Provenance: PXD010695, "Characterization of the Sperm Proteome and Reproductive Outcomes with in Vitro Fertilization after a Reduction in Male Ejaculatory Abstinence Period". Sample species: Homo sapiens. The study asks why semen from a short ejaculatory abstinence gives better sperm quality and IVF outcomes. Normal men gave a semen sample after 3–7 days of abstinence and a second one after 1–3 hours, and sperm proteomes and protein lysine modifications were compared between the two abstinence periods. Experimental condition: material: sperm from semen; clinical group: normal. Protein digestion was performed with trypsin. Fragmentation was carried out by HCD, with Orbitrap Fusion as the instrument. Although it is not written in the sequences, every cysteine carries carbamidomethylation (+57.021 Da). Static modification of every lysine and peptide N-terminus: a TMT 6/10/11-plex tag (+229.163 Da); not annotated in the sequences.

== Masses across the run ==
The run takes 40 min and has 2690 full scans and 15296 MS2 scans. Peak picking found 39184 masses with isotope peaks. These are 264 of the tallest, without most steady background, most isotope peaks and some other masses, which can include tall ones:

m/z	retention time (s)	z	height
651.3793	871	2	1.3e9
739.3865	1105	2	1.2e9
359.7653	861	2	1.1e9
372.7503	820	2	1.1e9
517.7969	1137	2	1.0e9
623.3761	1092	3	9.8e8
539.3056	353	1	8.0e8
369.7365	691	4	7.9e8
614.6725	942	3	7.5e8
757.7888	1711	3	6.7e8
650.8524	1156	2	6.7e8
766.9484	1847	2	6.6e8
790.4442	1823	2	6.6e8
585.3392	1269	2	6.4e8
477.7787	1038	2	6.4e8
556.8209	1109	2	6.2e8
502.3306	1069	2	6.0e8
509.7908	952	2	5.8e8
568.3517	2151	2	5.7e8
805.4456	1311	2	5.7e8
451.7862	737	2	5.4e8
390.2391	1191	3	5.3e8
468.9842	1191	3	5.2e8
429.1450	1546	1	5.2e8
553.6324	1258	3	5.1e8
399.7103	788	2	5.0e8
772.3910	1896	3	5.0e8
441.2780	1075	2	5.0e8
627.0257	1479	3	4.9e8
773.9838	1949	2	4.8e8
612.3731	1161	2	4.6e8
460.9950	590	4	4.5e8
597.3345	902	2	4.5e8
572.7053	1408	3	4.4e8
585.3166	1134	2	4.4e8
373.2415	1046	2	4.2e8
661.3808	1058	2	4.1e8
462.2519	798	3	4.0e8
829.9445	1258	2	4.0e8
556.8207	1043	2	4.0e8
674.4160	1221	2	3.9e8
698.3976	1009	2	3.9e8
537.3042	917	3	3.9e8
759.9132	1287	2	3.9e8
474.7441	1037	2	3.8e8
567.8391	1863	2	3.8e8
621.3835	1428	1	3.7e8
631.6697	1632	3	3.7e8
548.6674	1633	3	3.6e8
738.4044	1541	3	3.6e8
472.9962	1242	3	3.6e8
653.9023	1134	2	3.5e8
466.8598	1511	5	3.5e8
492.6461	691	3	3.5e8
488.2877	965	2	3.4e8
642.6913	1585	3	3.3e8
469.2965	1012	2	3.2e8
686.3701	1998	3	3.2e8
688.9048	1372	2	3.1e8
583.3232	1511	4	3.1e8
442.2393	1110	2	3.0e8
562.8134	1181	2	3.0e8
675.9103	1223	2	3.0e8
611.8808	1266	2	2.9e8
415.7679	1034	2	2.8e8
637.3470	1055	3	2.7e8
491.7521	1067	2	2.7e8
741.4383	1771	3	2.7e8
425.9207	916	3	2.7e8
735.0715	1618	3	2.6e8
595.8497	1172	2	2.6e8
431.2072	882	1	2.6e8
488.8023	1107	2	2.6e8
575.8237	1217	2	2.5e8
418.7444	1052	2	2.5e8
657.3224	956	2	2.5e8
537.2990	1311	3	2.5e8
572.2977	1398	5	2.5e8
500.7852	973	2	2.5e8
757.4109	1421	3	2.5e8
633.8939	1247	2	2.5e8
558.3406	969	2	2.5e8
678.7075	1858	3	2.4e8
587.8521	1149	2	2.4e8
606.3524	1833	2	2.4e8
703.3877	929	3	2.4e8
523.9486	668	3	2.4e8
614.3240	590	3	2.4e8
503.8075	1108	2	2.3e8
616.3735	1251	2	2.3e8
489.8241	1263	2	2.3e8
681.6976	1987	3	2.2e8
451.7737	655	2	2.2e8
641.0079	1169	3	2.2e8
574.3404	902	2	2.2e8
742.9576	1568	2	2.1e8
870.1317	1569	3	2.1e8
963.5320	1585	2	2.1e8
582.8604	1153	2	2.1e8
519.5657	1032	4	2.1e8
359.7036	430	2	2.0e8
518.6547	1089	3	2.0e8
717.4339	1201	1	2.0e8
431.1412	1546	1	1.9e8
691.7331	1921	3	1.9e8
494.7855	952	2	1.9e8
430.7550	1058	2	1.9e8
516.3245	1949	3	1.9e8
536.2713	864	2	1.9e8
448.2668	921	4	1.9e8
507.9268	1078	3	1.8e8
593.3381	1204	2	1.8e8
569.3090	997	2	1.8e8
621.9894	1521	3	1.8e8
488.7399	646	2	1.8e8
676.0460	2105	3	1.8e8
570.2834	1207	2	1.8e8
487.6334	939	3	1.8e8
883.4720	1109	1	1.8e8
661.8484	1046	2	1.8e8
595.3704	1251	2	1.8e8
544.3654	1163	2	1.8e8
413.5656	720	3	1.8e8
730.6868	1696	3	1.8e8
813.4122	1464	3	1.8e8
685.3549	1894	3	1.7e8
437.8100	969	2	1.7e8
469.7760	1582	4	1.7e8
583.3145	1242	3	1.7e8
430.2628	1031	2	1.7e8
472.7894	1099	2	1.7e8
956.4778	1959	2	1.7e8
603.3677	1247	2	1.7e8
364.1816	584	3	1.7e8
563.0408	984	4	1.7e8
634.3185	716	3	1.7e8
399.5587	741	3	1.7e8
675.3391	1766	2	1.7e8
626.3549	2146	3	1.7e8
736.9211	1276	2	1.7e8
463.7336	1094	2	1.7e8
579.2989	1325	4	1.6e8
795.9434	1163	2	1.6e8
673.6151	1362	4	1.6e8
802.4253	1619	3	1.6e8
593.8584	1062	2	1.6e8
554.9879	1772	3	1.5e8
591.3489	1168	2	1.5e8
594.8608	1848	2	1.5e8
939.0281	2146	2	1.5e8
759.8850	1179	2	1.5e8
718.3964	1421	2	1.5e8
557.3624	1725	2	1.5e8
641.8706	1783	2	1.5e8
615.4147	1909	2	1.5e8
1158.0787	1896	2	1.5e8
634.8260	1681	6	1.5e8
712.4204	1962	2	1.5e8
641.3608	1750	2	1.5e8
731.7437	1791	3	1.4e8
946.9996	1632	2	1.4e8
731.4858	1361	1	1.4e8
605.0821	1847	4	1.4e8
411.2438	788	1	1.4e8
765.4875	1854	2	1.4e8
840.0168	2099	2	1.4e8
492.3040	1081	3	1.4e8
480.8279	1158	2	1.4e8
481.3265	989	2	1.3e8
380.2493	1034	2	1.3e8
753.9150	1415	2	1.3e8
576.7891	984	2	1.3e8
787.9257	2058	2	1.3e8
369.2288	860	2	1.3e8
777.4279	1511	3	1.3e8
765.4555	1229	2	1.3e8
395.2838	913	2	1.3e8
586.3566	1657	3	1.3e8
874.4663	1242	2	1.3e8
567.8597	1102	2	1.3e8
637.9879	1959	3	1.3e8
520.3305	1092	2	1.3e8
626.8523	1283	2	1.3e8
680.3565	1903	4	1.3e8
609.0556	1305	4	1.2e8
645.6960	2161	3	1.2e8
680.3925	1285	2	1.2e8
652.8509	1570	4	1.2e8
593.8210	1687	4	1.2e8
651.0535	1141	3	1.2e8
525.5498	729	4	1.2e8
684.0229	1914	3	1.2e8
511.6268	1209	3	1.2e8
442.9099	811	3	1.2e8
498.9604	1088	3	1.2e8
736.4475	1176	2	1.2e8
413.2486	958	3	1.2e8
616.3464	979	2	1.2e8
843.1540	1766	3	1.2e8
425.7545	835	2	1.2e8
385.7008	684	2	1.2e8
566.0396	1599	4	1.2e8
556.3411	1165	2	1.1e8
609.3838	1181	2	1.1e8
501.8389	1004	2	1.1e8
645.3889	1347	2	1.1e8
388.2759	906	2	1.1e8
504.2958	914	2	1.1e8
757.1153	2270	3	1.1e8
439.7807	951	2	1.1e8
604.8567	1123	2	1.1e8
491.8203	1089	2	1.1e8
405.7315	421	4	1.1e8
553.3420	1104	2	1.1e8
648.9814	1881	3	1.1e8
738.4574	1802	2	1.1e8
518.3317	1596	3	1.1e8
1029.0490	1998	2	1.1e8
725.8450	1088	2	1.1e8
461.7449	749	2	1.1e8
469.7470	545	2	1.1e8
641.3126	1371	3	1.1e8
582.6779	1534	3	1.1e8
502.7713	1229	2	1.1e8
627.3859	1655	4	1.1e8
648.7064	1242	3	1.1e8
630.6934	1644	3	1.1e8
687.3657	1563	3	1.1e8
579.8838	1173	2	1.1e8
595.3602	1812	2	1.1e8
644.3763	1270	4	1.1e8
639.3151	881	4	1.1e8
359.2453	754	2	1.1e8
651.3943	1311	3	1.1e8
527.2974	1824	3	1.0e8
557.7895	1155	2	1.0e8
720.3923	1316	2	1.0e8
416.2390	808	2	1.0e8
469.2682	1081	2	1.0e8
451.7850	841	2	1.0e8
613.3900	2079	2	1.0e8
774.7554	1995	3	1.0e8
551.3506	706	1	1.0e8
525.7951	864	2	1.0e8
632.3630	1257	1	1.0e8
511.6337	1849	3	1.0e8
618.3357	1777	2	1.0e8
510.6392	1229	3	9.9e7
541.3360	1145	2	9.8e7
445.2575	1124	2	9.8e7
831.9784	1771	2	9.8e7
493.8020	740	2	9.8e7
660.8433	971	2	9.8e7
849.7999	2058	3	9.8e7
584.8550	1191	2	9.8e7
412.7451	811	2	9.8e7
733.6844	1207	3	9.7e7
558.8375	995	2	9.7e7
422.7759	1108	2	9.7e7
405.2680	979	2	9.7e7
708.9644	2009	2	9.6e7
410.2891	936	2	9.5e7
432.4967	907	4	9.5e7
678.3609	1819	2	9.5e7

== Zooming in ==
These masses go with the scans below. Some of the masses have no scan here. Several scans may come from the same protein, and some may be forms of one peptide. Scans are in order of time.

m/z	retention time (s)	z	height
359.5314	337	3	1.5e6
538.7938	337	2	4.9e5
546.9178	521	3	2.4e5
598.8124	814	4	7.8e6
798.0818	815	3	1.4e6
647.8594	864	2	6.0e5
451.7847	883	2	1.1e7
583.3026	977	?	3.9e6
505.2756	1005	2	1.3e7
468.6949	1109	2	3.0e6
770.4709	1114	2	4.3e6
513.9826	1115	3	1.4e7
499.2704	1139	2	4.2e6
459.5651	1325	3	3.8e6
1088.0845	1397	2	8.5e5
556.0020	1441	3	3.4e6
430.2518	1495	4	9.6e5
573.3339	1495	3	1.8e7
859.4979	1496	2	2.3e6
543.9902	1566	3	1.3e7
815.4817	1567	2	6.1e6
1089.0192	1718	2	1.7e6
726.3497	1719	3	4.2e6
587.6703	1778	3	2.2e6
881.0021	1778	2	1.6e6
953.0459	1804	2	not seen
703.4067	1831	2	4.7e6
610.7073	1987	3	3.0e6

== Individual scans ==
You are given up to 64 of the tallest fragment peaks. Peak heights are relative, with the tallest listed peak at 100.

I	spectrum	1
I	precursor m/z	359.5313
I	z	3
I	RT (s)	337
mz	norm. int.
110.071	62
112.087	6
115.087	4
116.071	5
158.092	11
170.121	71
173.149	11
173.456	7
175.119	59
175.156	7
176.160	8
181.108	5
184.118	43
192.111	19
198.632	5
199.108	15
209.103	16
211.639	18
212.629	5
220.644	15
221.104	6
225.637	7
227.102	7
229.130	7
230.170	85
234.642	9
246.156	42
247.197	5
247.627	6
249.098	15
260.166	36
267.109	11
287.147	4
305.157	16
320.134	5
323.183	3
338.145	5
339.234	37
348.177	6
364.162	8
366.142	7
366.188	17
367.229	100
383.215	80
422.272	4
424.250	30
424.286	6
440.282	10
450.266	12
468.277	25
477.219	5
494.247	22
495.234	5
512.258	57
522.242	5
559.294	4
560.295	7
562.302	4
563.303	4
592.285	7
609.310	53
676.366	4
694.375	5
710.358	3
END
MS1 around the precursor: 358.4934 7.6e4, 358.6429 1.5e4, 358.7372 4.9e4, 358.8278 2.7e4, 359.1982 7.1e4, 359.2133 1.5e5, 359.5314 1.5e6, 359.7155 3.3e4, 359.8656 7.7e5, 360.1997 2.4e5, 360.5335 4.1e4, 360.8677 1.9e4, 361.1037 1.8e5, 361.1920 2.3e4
Best candidate: HTPEHAR - secure, 99%
Annotated peaks:
b1 367.229
whole tag 230.170
y3 383.215
immonium H 110.071
y1 175.119
y4 512.258
y5 609.310
b1++ 184.118
y2 246.156
a1 339.234
b2 468.277
y4-H2O 494.247
y3++ 192.111
y3-NH3 366.188
int(HA) 209.103
y5++ 305.157
int(EH-H2O) 249.098
int(TP) 199.108
b2-H2O 450.266
int(EH) 267.109
y1-NH3 158.092
a2 440.282
b2++ 234.642
int(PEH) 364.162
y5-NH3 592.285
y2-NH3 229.130
b2-H2O++ 225.637
int(PE) 227.102
y4-H2O++ 247.627
immonium R-NH3 112.087
int(HA-CO) 181.108
int(EHA) 338.145
y4-NH3 495.234
int(EHA-H2O) 320.134
b4 694.375
b4-H2O 676.366
y6 710.358

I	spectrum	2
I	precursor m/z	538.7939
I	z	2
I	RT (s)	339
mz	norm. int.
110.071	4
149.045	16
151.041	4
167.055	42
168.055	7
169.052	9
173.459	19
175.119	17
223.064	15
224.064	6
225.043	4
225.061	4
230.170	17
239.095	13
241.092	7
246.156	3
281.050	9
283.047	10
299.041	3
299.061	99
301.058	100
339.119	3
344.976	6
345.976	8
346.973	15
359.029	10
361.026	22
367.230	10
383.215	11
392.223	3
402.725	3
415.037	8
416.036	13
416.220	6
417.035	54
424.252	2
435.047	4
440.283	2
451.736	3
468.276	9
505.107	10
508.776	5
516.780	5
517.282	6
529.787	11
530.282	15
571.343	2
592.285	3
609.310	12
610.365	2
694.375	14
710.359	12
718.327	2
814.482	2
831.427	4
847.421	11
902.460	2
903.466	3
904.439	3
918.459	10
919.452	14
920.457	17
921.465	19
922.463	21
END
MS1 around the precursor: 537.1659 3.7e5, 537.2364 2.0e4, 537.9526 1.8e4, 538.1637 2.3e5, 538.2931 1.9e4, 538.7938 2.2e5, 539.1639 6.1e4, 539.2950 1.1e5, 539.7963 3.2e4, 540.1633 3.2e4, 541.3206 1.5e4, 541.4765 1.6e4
Same neutral mass as scan 1, at another charge and at about the same time. Shared peaks include scan 1's b1, b2, b4, y1, y2, y3, y5 and y6.
Best candidate: HTPEHAR - secure, 98%
Annotated peaks:
whole tag 230.170
y1 175.119
precursor-NH3++ 530.282
b4 694.375
y6 710.359
y5 609.310
y3 383.215
precursor-H2O++ 529.787
b1 367.230
b2 468.276
b5++ 416.220
immonium H 110.071
b5 831.427
y2 246.156
b6++ 451.736
y5-NH3 592.285
b6 902.460
a2 440.283

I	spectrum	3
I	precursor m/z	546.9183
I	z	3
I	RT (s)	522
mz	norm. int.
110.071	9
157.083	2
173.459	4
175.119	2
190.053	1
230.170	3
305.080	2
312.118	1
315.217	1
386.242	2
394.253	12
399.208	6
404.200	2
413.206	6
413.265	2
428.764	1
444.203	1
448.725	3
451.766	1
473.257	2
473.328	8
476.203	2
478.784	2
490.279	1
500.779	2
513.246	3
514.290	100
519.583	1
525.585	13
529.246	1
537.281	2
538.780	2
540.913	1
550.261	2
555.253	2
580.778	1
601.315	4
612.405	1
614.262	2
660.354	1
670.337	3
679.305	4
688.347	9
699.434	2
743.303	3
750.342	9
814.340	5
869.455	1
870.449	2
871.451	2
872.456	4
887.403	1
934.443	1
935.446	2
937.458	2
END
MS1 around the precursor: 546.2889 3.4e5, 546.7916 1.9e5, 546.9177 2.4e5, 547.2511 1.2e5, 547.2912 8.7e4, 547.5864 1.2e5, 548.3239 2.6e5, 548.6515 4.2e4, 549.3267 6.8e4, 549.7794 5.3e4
Best candidate: NEQSHAEYM[Oxidation]ER - secure, 99%
Annotated peaks:
precursor-CH4SO+++ 525.585
y6-CH4SO 750.342
immonium H 110.071
b4 688.347
b5++ 413.206
y6 814.340
b3 601.315
y5-CH4SO 679.305
b6++ 448.725
b4-H2O 670.337
b7++ 513.246
whole tag 230.170
y5 743.303
y4-CH4SO 550.261
b2 473.257
y1 175.119
y4 614.262
b5-H2O++ 404.200
y7++ 476.203
a4 660.354
y7-CH4SO 887.403
precursor-H2O+++ 540.913
y7-CH4SO++ 444.203

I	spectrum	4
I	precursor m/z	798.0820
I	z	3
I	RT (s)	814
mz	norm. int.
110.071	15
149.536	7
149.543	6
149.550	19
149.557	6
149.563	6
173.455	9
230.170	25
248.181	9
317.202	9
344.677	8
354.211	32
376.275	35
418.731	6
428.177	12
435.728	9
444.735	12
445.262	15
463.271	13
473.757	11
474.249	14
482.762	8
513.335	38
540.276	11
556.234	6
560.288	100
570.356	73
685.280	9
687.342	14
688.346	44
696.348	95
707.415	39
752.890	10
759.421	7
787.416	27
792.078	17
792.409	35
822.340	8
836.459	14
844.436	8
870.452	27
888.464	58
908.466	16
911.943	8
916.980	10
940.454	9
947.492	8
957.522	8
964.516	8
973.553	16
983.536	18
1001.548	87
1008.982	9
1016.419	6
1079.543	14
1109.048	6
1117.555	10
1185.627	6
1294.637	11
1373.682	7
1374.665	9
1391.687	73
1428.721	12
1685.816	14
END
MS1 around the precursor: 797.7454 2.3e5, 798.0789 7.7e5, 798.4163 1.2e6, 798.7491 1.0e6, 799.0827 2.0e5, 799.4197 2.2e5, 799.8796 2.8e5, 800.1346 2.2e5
Best candidate: SQNQVTIPSQDQEHGHK at M+1 - probable, 90%
Annotated peaks:
y10++ 696.348
y10 1391.687
y3 570.356
y4 707.415
y2 513.335
precursor-NH3+++ isotope 792.409
y1 376.275
y4++ 354.211
b6-NH3 870.452
whole tag 230.170
b7-NH3 983.536
precursor-NH3+++ 792.078
y14-NH3++ 908.466
b2 445.262
immonium H 110.071
y7 1079.543
y6-NH3++ 474.249
y5 836.459
y10-H2O++ 687.342
int(PSQD) 428.177
y9 1294.637
y7++ 540.276
y6-H2O++ 473.757
y11++ 752.890
y14++ 916.980
int(PSQDQE) 685.280
b1 317.202
y10-NH3 1374.665
y6-NH3 947.492
y13-NH3++ 844.436
y6 964.516
y6++ 482.762
y10-H2O 1373.682
int(PSQDQ) 556.234
y5++ 418.731

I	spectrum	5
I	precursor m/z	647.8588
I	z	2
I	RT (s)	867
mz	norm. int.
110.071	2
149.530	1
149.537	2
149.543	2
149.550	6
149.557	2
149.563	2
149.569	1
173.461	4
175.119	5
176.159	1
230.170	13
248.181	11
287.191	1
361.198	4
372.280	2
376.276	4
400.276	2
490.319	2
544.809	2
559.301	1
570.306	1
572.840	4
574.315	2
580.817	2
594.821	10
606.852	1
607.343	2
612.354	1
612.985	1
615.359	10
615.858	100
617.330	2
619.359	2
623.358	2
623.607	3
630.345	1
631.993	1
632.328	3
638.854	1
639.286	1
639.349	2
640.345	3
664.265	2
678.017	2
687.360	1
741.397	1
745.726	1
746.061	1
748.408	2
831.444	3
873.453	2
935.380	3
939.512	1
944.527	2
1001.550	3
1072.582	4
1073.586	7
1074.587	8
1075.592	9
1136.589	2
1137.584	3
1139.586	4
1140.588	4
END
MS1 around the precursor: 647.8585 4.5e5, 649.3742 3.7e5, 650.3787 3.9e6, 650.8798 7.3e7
Best candidate: GLM[Oxidation]EENK - probable, 90%
Annotated peaks:
precursor-CH4SO++ 615.858
whole tag 230.170
y1 376.276
y5-CH4SO 831.444
b2 400.276
y2 490.319
y3 619.359
a2 372.280
precursor-NH3++ 639.349
y6-CH4SO 944.527
y4 748.408
b1 287.191
b5-CH4SO 741.397
precursor-H2O++ 638.854
b4-CH4SO 612.354

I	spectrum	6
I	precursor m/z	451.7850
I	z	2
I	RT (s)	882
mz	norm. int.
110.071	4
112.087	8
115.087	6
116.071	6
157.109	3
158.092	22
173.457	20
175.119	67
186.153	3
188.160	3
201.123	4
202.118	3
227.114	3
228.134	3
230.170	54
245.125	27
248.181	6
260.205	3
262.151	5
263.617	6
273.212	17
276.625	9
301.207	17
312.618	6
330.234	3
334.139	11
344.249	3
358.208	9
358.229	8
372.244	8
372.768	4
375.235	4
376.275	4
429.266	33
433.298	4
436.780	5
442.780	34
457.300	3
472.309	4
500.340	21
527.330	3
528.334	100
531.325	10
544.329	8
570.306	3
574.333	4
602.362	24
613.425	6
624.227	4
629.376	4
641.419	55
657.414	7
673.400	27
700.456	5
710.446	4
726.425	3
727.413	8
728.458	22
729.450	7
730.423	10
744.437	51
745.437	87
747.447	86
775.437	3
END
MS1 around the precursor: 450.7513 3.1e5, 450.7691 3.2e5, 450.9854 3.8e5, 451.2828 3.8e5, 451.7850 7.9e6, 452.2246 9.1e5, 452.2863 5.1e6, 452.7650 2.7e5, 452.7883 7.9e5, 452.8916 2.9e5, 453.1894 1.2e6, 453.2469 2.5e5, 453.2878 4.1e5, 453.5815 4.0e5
Best candidate: AAGVLSR - secure, 99%
Annotated peaks:
b4 528.334
y1 175.119
b5 641.419
whole tag 230.170
precursor-H2O++ 442.780
b3 429.266
y2-NH3 245.125
y6 602.362
y1-NH3 158.092
a4 500.340
b1 301.207
a1 273.212
y5 531.325
y3-NH3 358.208
b2 372.244
immonium R-NH3 112.087
a5 613.425
y2 262.151
b6-H2O 710.446
y3 375.235
int(LS) 201.123
a2 344.249
int(AGV) 228.134
y1-H2O 157.109

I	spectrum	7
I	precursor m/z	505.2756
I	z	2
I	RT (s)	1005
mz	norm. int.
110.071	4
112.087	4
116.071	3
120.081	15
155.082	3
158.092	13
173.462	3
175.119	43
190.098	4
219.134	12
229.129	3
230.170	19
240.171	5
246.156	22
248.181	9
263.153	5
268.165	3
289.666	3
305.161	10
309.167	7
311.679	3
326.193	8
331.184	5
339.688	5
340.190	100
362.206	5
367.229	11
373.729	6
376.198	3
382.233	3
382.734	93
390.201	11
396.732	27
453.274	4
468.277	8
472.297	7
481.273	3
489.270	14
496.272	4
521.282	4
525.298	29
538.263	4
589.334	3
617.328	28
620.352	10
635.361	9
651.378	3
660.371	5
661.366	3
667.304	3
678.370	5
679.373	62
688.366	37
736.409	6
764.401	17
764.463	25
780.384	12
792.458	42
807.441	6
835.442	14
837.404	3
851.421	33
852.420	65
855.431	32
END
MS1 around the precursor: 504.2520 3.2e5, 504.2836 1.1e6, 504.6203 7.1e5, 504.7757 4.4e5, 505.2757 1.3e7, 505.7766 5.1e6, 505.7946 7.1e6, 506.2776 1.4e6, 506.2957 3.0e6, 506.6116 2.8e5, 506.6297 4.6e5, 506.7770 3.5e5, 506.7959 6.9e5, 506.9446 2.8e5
Best candidate: MAGQAFR - probable, 90%
Annotated peaks:
y1 175.119
b5 688.366
b4 617.328
whole tag 230.170
immonium F 120.081
b6 835.442
b3 489.270
y1-NH3 158.092
y2-NH3 305.161
a6 807.441
a5 660.371
precursor-H2O++ 496.272
y4 521.282
immonium R-NH3 112.087
y3-NH3 376.198
a4 589.334

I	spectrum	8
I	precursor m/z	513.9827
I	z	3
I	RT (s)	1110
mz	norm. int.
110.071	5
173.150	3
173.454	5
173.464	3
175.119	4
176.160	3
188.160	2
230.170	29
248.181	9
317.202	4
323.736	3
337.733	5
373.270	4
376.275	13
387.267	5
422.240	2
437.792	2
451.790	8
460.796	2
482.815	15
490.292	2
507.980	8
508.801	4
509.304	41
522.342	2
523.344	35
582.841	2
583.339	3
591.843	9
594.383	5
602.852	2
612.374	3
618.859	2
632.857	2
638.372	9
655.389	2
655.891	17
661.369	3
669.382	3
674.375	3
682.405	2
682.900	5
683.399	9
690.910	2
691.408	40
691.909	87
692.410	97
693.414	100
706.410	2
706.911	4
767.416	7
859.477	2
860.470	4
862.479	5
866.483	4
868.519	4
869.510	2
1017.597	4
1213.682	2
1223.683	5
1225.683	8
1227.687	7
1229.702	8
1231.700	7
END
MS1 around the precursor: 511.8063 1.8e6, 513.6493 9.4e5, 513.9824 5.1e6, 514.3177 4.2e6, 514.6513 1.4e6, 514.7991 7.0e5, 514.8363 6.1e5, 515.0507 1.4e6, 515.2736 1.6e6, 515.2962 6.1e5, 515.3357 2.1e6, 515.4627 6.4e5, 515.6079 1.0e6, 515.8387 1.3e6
Best candidate: SKVEDFK - secure, 99%
Annotated peaks:
b5++ 509.304
y2 523.344
whole tag 230.170
y1 376.275
y3 638.372
precursor-H2O+++ 507.980
b4++ 451.790
y4 767.416
b3++ 387.267
b2++ 337.733
y5 866.483
b1 317.202
b5 1017.597
y6++ 612.374
b6++ isotope 583.339
b6++ 582.841

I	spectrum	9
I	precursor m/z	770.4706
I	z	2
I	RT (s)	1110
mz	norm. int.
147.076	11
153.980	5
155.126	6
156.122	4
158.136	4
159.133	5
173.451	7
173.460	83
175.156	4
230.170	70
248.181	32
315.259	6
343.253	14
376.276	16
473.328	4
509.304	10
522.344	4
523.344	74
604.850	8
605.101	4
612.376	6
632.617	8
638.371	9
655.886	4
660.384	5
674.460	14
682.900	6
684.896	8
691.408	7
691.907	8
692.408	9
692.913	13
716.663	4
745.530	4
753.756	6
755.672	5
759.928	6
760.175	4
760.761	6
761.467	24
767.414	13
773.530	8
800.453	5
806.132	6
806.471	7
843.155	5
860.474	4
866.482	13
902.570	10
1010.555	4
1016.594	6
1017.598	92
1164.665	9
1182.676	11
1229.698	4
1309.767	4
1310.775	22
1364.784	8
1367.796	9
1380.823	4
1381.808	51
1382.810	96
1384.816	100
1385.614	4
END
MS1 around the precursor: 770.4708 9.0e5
The same neutral mass as scan 8, in a different charge state and at about the same time. Recurring here: that scan's b5, b5++, y1, y2, y3, y4, y5 and y6++.
Best candidate: SKVEDFK - secure, 99%
Annotated peaks:
b5 1017.598
y2 523.344
whole tag 230.170
precursor-H2O++ 761.467
y1 376.276
b2 674.460
y4 767.414
y5 866.482
b5++ 509.304
b4 902.570
b6 1164.665
y3 638.371
b3 773.530
y6++ 612.376
a3 745.530

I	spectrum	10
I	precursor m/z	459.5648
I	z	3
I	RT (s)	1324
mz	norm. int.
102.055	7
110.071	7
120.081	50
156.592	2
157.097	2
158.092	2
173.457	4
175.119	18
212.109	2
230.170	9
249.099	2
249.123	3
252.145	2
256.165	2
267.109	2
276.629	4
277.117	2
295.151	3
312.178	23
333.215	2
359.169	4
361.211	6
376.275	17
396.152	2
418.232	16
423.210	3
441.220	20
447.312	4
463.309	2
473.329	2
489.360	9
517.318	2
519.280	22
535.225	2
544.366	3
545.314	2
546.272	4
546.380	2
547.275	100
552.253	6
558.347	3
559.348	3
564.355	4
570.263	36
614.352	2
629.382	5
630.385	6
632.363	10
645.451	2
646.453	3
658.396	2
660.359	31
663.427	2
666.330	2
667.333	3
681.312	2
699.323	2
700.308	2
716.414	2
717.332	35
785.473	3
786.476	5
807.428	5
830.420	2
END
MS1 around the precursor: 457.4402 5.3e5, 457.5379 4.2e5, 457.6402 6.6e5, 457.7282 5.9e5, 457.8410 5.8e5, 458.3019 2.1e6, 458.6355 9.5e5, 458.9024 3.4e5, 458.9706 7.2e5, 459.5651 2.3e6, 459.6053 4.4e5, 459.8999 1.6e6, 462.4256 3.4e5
Best candidate: MGEIFEEHR - secure, 99%
Annotated peaks:
b3 547.275
immonium F 120.081
y4 570.263
y5 717.332
b4 660.359
y2 312.178
a3 519.280
y3 441.220
y1 175.119
b2 418.232
a4 632.363
whole tag 230.170
immonium E 102.055
immonium H 110.071
y4-H2O 552.253
b1 361.211
b5 807.428
y5++ 359.169
y4-H2O++ 276.629
y3-H2O 423.210
int(FE-CO) 249.123
y2-NH3 295.151
int(FE) 277.117
y3-H2O++ 212.109
y1-NH3 158.092
y5-NH3 700.308
int(EH-H2O) 249.099
a1 333.215
int(EEH) 396.152
y6 830.420
y5-H2O 699.323
int(EH) 267.109
y2++ 156.592

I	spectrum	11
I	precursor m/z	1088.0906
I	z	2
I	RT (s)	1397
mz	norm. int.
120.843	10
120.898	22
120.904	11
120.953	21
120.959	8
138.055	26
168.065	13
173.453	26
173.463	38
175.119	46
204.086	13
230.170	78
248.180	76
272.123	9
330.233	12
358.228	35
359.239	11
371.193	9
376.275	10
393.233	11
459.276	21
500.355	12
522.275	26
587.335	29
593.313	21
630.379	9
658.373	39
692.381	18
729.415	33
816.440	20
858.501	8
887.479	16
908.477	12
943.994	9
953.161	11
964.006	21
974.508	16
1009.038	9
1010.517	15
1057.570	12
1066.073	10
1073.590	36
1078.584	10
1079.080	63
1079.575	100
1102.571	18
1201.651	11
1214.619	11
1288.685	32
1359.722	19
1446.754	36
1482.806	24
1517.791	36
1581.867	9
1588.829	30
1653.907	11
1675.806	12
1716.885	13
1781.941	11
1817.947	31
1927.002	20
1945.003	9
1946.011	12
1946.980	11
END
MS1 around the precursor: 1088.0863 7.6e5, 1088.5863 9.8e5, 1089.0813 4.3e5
Best candidate: QTQAASASQGSASAAEVLLR - probable, 90%
Annotated peaks:
precursor-NH3++ 1079.575
whole tag 230.170
precursor-H2O++ 1079.080
y1 175.119
b4 658.373
y15 1446.754
y16 1517.791
y11 1073.590
b1 358.228
b5 729.415
y13 1288.685
y19 1817.947
y17 1588.829
b3 587.335
b2 459.276
b6 816.440
y14 1359.722
b9 1102.571
b7 887.479
b8 974.508
y18 1716.885
a1 330.233
b16 1675.806
y4 500.355
y12 1201.651
int(AAEV) 371.193
int(AAE) 272.123
a4 630.379
y8 858.501

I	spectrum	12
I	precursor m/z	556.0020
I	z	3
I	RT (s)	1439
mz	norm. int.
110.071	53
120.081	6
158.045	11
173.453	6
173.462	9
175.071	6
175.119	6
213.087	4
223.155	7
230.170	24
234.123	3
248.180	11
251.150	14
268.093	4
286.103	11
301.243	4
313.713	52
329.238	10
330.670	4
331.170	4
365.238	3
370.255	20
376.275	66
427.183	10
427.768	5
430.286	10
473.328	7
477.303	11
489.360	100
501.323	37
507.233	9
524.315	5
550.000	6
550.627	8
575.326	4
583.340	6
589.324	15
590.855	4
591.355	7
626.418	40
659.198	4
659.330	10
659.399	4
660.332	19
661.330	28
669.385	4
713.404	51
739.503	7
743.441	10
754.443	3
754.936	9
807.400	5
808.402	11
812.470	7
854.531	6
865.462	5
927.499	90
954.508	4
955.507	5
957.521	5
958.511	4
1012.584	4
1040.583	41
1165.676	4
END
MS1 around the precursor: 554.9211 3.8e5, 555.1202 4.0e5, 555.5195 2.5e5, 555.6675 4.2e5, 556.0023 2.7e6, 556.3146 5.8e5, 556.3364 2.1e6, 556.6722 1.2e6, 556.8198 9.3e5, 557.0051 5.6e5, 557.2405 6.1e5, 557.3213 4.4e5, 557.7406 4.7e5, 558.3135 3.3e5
Best candidate: VTAPDVDLHLK - secure, 99%
Annotated peaks:
y2 489.360
b7 927.499
y1 376.275
immonium H 110.071
y3++ 313.713
b5 713.404
b8 1040.583
y3 626.418
b3 501.323
whole tag 230.170
y4++ 370.255
b9++ 589.324
int(LH) 251.150
y6++ 477.303
b1 329.238
int(PDVD) 427.183
b2 430.286
a3 473.328
y4 739.503
b6 812.470
int(LH-CO) 223.155
y5 854.531
y8++ 583.340
precursor-H2O+++ 550.000
y5++ 427.768
a1 301.243
int(PD) 213.087
y10++ 669.385
y8 1165.676
a8 1012.584

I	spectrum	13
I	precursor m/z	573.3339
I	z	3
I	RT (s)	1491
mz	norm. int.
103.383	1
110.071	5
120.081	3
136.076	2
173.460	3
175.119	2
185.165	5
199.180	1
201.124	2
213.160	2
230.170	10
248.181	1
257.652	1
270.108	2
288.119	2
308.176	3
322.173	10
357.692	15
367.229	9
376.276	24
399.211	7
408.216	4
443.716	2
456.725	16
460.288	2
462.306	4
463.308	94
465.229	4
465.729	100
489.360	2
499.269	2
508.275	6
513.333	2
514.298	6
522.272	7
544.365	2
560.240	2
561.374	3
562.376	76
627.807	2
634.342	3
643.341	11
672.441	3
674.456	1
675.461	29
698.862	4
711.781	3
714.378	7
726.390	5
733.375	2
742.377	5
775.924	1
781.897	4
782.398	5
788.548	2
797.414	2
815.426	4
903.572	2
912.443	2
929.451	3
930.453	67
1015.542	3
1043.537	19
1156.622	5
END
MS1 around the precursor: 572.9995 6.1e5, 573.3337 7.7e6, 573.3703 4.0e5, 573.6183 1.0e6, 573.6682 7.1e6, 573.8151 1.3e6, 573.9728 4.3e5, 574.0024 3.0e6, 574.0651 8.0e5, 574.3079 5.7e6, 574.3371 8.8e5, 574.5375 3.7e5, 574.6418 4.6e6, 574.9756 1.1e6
Best candidate: HFEATDILVSK - secure, 99%
Annotated peaks:
b6++ 465.729
y2 463.308
y3 562.376
b6 930.453
y4 675.461
y1 376.276
b7 1043.537
b6-H2O++ 456.725
b4++ 357.692
b3 643.341
b3++ 322.173
whole tag 230.170
b1 367.229
b4 714.378
b5-H2O++ 399.211
b7++ 522.272
b2 514.298
b8 1156.622
immonium H 110.071
int(LV-CO) 185.165
b5++ 408.216
b5 815.426
immonium F 120.081
a7 1015.542
y5 788.548
y3-H2O 544.365
int(LV) 213.160
b6-H2O 912.443
int(ATD-H2O) 270.108
y6 903.572
b5-H2O 797.414
int(ATD) 288.119
b2++ 257.652

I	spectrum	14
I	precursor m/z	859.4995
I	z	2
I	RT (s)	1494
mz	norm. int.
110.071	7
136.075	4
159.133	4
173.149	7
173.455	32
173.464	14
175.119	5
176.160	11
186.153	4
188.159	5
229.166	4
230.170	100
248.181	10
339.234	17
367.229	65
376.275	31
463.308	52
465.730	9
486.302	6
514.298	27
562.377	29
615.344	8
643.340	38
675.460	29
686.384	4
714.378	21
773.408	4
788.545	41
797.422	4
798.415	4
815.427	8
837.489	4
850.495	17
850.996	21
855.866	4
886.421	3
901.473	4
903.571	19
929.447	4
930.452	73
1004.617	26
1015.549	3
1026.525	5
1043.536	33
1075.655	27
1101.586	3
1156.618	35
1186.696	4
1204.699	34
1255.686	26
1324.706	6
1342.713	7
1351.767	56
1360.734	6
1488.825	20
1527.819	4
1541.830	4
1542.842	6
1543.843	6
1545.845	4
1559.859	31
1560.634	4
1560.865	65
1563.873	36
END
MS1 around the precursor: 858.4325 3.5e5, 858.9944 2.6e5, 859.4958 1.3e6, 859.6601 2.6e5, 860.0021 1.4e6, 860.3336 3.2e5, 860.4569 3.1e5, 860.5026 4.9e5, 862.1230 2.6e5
The same neutral mass as scan 13, at another charge and at about the same time. Recurring here: scan 13's b7, b8, y1, y2, y3, y4, y5 and y6.
Best candidate: HFEATDILVSK - secure, 99%
Annotated peaks:
whole tag 230.170
b6 930.452
b1 367.229
y10 1351.767
y2 463.308
y5 788.545
b3 643.340
b8 1156.618
y9 1204.699
b7 1043.536
y1 376.275
y4 675.460
y3 562.377
y8 1075.655
b2 514.298
y7 1004.617
b9 1255.686
b4 714.378
precursor-H2O++ isotope 850.996
y6 903.571
precursor-H2O++ 850.495
a1 339.234
b6++ 465.730
a3 615.344
b5 815.427
b10 1342.713
immonium H 110.071
a2 486.302
b10-H2O 1324.706
b5-H2O 797.422
a4 686.384
y9-H2O 1186.696

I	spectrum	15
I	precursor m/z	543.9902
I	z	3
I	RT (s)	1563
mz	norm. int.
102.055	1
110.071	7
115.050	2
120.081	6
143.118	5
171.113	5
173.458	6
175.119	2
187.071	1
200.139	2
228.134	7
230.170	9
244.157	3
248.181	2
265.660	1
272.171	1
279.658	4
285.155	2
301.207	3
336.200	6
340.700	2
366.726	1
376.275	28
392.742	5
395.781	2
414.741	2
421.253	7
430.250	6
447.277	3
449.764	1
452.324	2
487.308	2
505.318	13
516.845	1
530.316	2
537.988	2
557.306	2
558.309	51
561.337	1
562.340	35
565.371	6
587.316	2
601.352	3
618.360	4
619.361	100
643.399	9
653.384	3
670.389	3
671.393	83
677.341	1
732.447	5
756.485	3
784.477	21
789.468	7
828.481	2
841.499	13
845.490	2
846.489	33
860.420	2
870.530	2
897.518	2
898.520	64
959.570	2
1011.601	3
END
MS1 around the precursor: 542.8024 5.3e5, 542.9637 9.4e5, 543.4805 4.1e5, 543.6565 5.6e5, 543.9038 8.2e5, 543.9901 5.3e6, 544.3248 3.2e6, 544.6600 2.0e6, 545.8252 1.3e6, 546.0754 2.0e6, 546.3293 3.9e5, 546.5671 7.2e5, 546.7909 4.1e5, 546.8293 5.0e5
Best candidate: AEQLIGGLGGEK - secure, 99%
Annotated peaks:
y4 619.361
b4 671.393
b7 898.520
b3 558.309
y3 562.340
y7 846.489
y1 376.275
b5 784.477
y2 505.318
b6 841.499
a4 643.399
whole tag 230.170
y6 789.468
int(IGG) 228.134
b2 430.250
int(IG-CO) 143.118
y5 732.447
int(IG) 171.113
b1 301.207
y4-H2O 601.352
b4-H2O 653.384
y2-H2O++ 244.157
a5 756.485
b8 1011.601
a7 870.530
int(GGLG) 285.155
precursor-H2O+++ 537.988
a3 530.316
int(GG) 115.050
y2-H2O 487.308
y7-H2O 828.481
y8 959.570
y7-H2O++ 414.741
y5++ 366.726
int(GE) 187.071
immonium E 102.055

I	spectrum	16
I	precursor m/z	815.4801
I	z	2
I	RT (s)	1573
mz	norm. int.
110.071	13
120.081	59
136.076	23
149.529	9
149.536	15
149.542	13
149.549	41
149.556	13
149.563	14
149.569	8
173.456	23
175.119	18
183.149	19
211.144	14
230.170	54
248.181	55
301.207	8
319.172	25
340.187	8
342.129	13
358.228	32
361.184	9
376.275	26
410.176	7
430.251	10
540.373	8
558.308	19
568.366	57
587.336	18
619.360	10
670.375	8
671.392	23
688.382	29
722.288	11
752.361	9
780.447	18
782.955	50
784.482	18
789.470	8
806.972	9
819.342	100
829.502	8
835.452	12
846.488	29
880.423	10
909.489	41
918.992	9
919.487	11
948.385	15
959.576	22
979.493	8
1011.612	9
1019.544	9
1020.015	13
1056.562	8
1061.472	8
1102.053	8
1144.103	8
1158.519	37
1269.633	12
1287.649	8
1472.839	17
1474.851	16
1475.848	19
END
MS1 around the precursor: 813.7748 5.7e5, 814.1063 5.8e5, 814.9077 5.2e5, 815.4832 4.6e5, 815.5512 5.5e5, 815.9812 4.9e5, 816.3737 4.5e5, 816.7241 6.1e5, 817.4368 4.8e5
Same neutral mass as scan 15, at another charge and at about the same time. The peaks in common include that scan's b4, b5, b8, y1, y4, y6, y7 and y8.
Best candidate: AEQLIGGLGGEK - secure, 99%
Annotated peaks:
whole tag 230.170
y7 846.488
y1 376.275
b4 671.392
y8 959.576
b3 558.308
b5 784.482
y4 619.360
b2 430.251
b8 1011.612
precursor-NH3++ 806.972
b1 301.207
y6 789.470

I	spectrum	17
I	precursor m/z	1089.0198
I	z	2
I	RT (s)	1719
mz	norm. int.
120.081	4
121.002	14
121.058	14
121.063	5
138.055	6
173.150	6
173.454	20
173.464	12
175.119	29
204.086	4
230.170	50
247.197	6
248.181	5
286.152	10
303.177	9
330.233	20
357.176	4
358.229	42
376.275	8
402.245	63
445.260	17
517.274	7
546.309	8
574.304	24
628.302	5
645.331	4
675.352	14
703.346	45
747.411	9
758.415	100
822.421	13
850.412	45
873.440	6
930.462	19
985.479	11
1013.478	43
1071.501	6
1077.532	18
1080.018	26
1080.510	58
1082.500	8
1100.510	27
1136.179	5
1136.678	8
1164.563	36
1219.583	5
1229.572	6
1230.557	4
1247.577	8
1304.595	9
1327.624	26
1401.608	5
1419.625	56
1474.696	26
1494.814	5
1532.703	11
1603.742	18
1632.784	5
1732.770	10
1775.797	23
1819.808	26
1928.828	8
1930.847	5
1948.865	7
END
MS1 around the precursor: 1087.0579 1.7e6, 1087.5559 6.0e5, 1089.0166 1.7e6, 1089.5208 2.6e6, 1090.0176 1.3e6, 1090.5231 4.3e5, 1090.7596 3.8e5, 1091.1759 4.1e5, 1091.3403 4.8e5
Best candidate: QSEEFYSFGDLQDVQR - secure, 99%
Annotated peaks:
y6 758.415
y3 402.245
precursor-NH3++ 1080.510
b10 1419.625
whole tag 230.170
b4 703.346
b5 850.412
b6 1013.478
b1 358.229
y10 1164.563
y1 175.119
b7 1100.510
y12 1474.696
precursor-H2O++ 1080.018
y15 1819.808
y11 1327.624
b3 574.304
b13 1775.797
a1 330.233
y8 930.462
y9 1077.532
y13 1603.742
b2 445.260
a4 675.352
a5 822.421
b11 1532.703
a6 985.479
y2-NH3 286.152
y14 1732.770
y2 303.177
b9 1304.595
b7-H2O 1082.500
b8 1247.577
a3 546.309
y4 517.274
b8-H2O 1229.572
y7 873.440
b10-H2O 1401.608
a8 1219.583
y5-NH3 628.302
int(DLQ) 357.176
y5 645.331
b8-NH3 1230.557
immonium F 120.081

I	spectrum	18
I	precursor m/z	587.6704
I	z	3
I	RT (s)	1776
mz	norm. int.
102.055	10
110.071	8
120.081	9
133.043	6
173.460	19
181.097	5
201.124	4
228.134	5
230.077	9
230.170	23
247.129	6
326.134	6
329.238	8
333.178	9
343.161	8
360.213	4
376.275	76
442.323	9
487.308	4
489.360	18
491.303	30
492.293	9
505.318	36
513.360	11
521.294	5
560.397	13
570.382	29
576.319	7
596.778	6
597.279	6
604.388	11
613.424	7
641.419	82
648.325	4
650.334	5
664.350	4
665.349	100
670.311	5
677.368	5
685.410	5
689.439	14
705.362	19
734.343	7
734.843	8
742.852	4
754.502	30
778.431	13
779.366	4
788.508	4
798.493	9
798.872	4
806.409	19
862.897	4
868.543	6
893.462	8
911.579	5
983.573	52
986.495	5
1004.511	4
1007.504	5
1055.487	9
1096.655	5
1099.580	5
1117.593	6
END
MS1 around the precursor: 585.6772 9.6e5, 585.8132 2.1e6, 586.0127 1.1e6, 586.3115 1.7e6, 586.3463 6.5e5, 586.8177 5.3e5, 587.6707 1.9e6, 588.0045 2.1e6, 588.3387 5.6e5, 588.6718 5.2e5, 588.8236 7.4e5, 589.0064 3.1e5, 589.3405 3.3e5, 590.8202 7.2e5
Best candidate: VLAGALNDICEK - secure, 99%
Annotated peaks:
y3 665.349
b5 641.419
y1 376.275
b8 983.573
y2 505.318
b6 754.502
b4 570.382
whole tag 230.170
y4 778.431
b3 513.360
immonium E 102.055
b2 442.323
y3++ 333.178
int(ND) 230.077
b1 329.238
y5 893.462
int(LND) 343.161
a5 613.424
immonium C(cam) 133.043
b7 868.543
y6 1007.504
int(LN) 228.134
b9 1096.655
y2-H2O 487.308
y3-NH3 648.325

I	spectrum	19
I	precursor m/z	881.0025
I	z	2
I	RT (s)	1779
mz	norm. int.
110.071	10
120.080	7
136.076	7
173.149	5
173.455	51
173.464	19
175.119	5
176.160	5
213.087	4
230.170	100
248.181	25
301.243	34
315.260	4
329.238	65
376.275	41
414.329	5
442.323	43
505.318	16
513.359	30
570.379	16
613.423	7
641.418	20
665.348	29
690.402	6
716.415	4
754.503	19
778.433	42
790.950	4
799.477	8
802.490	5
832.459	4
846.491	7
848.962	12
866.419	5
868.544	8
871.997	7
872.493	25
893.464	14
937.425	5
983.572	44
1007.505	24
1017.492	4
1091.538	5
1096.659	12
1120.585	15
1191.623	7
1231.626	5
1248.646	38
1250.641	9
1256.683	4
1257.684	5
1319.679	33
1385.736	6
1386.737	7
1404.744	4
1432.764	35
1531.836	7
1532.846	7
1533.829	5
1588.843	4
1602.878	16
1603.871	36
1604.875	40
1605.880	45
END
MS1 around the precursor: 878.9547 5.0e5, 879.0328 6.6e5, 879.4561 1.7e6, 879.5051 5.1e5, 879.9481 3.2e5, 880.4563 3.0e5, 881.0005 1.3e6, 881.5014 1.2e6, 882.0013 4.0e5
The same neutral mass as scan 18, at another charge and at about the same time. The peaks in common include that scan's b8, b9, y1, y2, y3, y4, y5 and y6.
Best candidate: VLAGALNDICEK - secure, 99%
Annotated peaks:
whole tag 230.170
b1 329.238
b8 983.572
b2 442.323
y4 778.433
y1 376.275
y9 1248.646
y11 1432.764
a1 301.243
y10 1319.679
b3 513.359
y3 665.348
precursor-NH3++ 872.493
y6 1007.505
b5 641.418
b6 754.503
b4 570.379
y2 505.318
y7 1120.585
y5 893.464
b9 1096.659
b7 868.544
y8 1191.623
precursor-H2O++ 871.997
a5 613.423
b11 isotope 1386.737
b11 1385.736
a2 414.329
b10 isotope 1257.684
y9-NH3 1231.626
b10 1256.683

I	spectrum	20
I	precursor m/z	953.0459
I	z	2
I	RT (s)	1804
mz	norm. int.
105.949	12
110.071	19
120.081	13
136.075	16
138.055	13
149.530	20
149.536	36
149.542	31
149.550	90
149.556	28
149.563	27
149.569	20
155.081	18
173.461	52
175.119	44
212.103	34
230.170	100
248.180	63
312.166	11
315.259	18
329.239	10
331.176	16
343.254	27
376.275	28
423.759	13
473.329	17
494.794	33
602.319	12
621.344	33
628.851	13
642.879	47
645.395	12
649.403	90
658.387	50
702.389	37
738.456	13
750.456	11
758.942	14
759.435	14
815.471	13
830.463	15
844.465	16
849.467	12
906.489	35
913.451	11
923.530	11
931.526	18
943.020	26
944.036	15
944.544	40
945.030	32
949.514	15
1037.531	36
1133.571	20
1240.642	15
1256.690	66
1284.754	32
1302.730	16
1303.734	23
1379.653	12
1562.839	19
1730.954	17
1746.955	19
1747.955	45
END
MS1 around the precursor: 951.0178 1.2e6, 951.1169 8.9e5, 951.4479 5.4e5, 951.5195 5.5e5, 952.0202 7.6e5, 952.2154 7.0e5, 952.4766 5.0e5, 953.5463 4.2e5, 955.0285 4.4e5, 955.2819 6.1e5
Best candidate: LYDKYDFLITR - secure, 98%
Annotated peaks:
whole tag 230.170
y5 649.403
b6 1256.690
y8++ 642.879
y1 175.119
precursor-NH3++ 944.544
b7++ 702.389
b3 621.344
y8 1284.754
b1 343.254
y10 1562.839
a1 315.259
immonium Y 136.075
precursor-H2O++ 944.036
immonium F 120.081
b6++ 628.851
b9++ 815.471

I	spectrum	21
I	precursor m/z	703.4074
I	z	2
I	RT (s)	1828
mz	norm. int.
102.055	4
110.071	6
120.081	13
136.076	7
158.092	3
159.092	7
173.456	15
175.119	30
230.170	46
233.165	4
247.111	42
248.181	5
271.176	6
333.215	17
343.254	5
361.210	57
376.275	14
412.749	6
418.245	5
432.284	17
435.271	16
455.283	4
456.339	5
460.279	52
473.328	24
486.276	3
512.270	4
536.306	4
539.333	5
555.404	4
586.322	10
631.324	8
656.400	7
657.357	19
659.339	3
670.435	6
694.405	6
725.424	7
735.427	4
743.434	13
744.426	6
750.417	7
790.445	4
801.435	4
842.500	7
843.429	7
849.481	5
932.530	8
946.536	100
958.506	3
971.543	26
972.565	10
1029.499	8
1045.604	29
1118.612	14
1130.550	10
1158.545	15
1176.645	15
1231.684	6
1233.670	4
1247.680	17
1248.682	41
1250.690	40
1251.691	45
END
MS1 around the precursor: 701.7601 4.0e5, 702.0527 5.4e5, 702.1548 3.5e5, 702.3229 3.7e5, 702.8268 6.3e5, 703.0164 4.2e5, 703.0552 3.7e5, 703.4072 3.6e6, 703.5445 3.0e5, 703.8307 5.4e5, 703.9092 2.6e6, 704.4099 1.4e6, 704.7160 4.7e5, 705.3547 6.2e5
Best candidate: MVPVSVEFIR - secure, 99%
Annotated peaks:
y8 946.536
b1 361.210
b2 460.279
whole tag 230.170
y1 175.119
y9 1045.604
b7 971.543
a2 432.284
a1 333.215
y3 435.271
b8 1118.612
immonium F 120.081
b5 743.434
b4 656.400
b5-H2O 725.424
b6 842.500
y6 750.417
precursor-H2O++ 694.405
y2-NH3 271.176
y7 849.481
y3-NH3 418.245
immonium E 102.055
int(PVSVE) 512.270
int(PVSVEF) 659.339
y1-NH3 158.092

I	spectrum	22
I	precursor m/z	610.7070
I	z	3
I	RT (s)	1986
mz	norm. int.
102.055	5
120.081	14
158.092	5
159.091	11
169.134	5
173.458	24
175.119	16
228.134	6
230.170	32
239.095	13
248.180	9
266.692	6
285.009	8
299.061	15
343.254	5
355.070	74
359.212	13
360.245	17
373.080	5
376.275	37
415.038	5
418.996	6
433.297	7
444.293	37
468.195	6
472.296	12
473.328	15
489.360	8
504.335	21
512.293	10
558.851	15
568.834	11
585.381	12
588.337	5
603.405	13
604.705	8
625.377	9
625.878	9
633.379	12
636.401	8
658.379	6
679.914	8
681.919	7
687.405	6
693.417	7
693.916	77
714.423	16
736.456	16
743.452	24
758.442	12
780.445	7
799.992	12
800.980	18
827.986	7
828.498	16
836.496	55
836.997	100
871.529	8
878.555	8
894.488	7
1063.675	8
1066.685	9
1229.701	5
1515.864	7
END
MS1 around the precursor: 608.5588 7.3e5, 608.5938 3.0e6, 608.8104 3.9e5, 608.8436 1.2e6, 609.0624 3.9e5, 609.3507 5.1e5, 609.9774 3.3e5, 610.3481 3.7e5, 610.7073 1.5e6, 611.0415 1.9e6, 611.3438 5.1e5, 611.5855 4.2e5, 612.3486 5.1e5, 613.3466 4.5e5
Best candidate: ELIESIKDVIGR - secure, 99%
Annotated peaks:
b8++ 693.916
y4 444.293
whole tag 230.170
b9++ 743.452
y1 175.119
y11++ 736.456
b4 714.423
b11++ 828.498
y8++ 558.851
b1 359.212
b2 472.296
b3 585.381
b10++ 799.992
b7++ 636.401
precursor-H2O+++ 604.705
y10++ 679.914
y1-NH3 158.092
immonium E 102.055

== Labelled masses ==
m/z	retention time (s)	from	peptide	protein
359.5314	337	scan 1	HTPEHAR	SPAG6
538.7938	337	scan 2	HTPEHAR	SPAG6
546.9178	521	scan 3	NEQSHAEYM[Oxidation]ER	DNAH7
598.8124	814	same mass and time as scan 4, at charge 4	SQNQVTIPSQDQEHGHK at M+1	SEMG2
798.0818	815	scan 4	SQNQVTIPSQDQEHGHK at M+1	SEMG2
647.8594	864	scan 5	GLM[Oxidation]EENK	DNAH7
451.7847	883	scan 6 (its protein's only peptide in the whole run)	AAGVLSR	TTC12 (rests on one peptide)
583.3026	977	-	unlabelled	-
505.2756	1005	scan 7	MAGQAFR	HSPE1
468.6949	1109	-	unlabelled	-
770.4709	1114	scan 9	SKVEDFK	DNAH7
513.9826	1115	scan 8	SKVEDFK	DNAH7
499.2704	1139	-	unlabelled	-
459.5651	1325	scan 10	MGEIFEEHR	DNAH7
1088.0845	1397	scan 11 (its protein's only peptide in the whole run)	QTQAASASQGSASAAEVLLR	NCLN (rests on one peptide)
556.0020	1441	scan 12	VTAPDVDLHLK	AHNAK
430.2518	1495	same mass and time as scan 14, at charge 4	HFEATDILVSK	EIF5B
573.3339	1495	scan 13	HFEATDILVSK	EIF5B
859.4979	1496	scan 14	HFEATDILVSK	EIF5B
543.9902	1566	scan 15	AEQLIGGLGGEK	DNAH7
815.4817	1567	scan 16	AEQLIGGLGGEK	DNAH7
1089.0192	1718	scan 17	QSEEFYSFGDLQDVQR	DNAH7
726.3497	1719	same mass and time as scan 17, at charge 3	QSEEFYSFGDLQDVQR	DNAH7
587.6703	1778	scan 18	VLAGALNDICEK	DNAH7
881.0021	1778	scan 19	VLAGALNDICEK	DNAH7
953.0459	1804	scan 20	LYDKYDFLITR	DNAH7
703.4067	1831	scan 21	MVPVSVEFIR	DNAH7
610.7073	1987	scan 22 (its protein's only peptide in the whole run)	ELIESIKDVIGR	CARMIL1 (rests on one peptide)

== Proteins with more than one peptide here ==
- Scans 3, 5, 8, 9, 10, 15, 16, 17, 18, 19, 20 and 21: 9 peptides of Dynein axonemal heavy chain 7 (DNAH7, Q8WXX0). These scans cover residues 79-89, 493-503, 663-671, 702-717, 829-835, 1621-1639, 1789-1798 and 2876-2887 of its 4024 residues.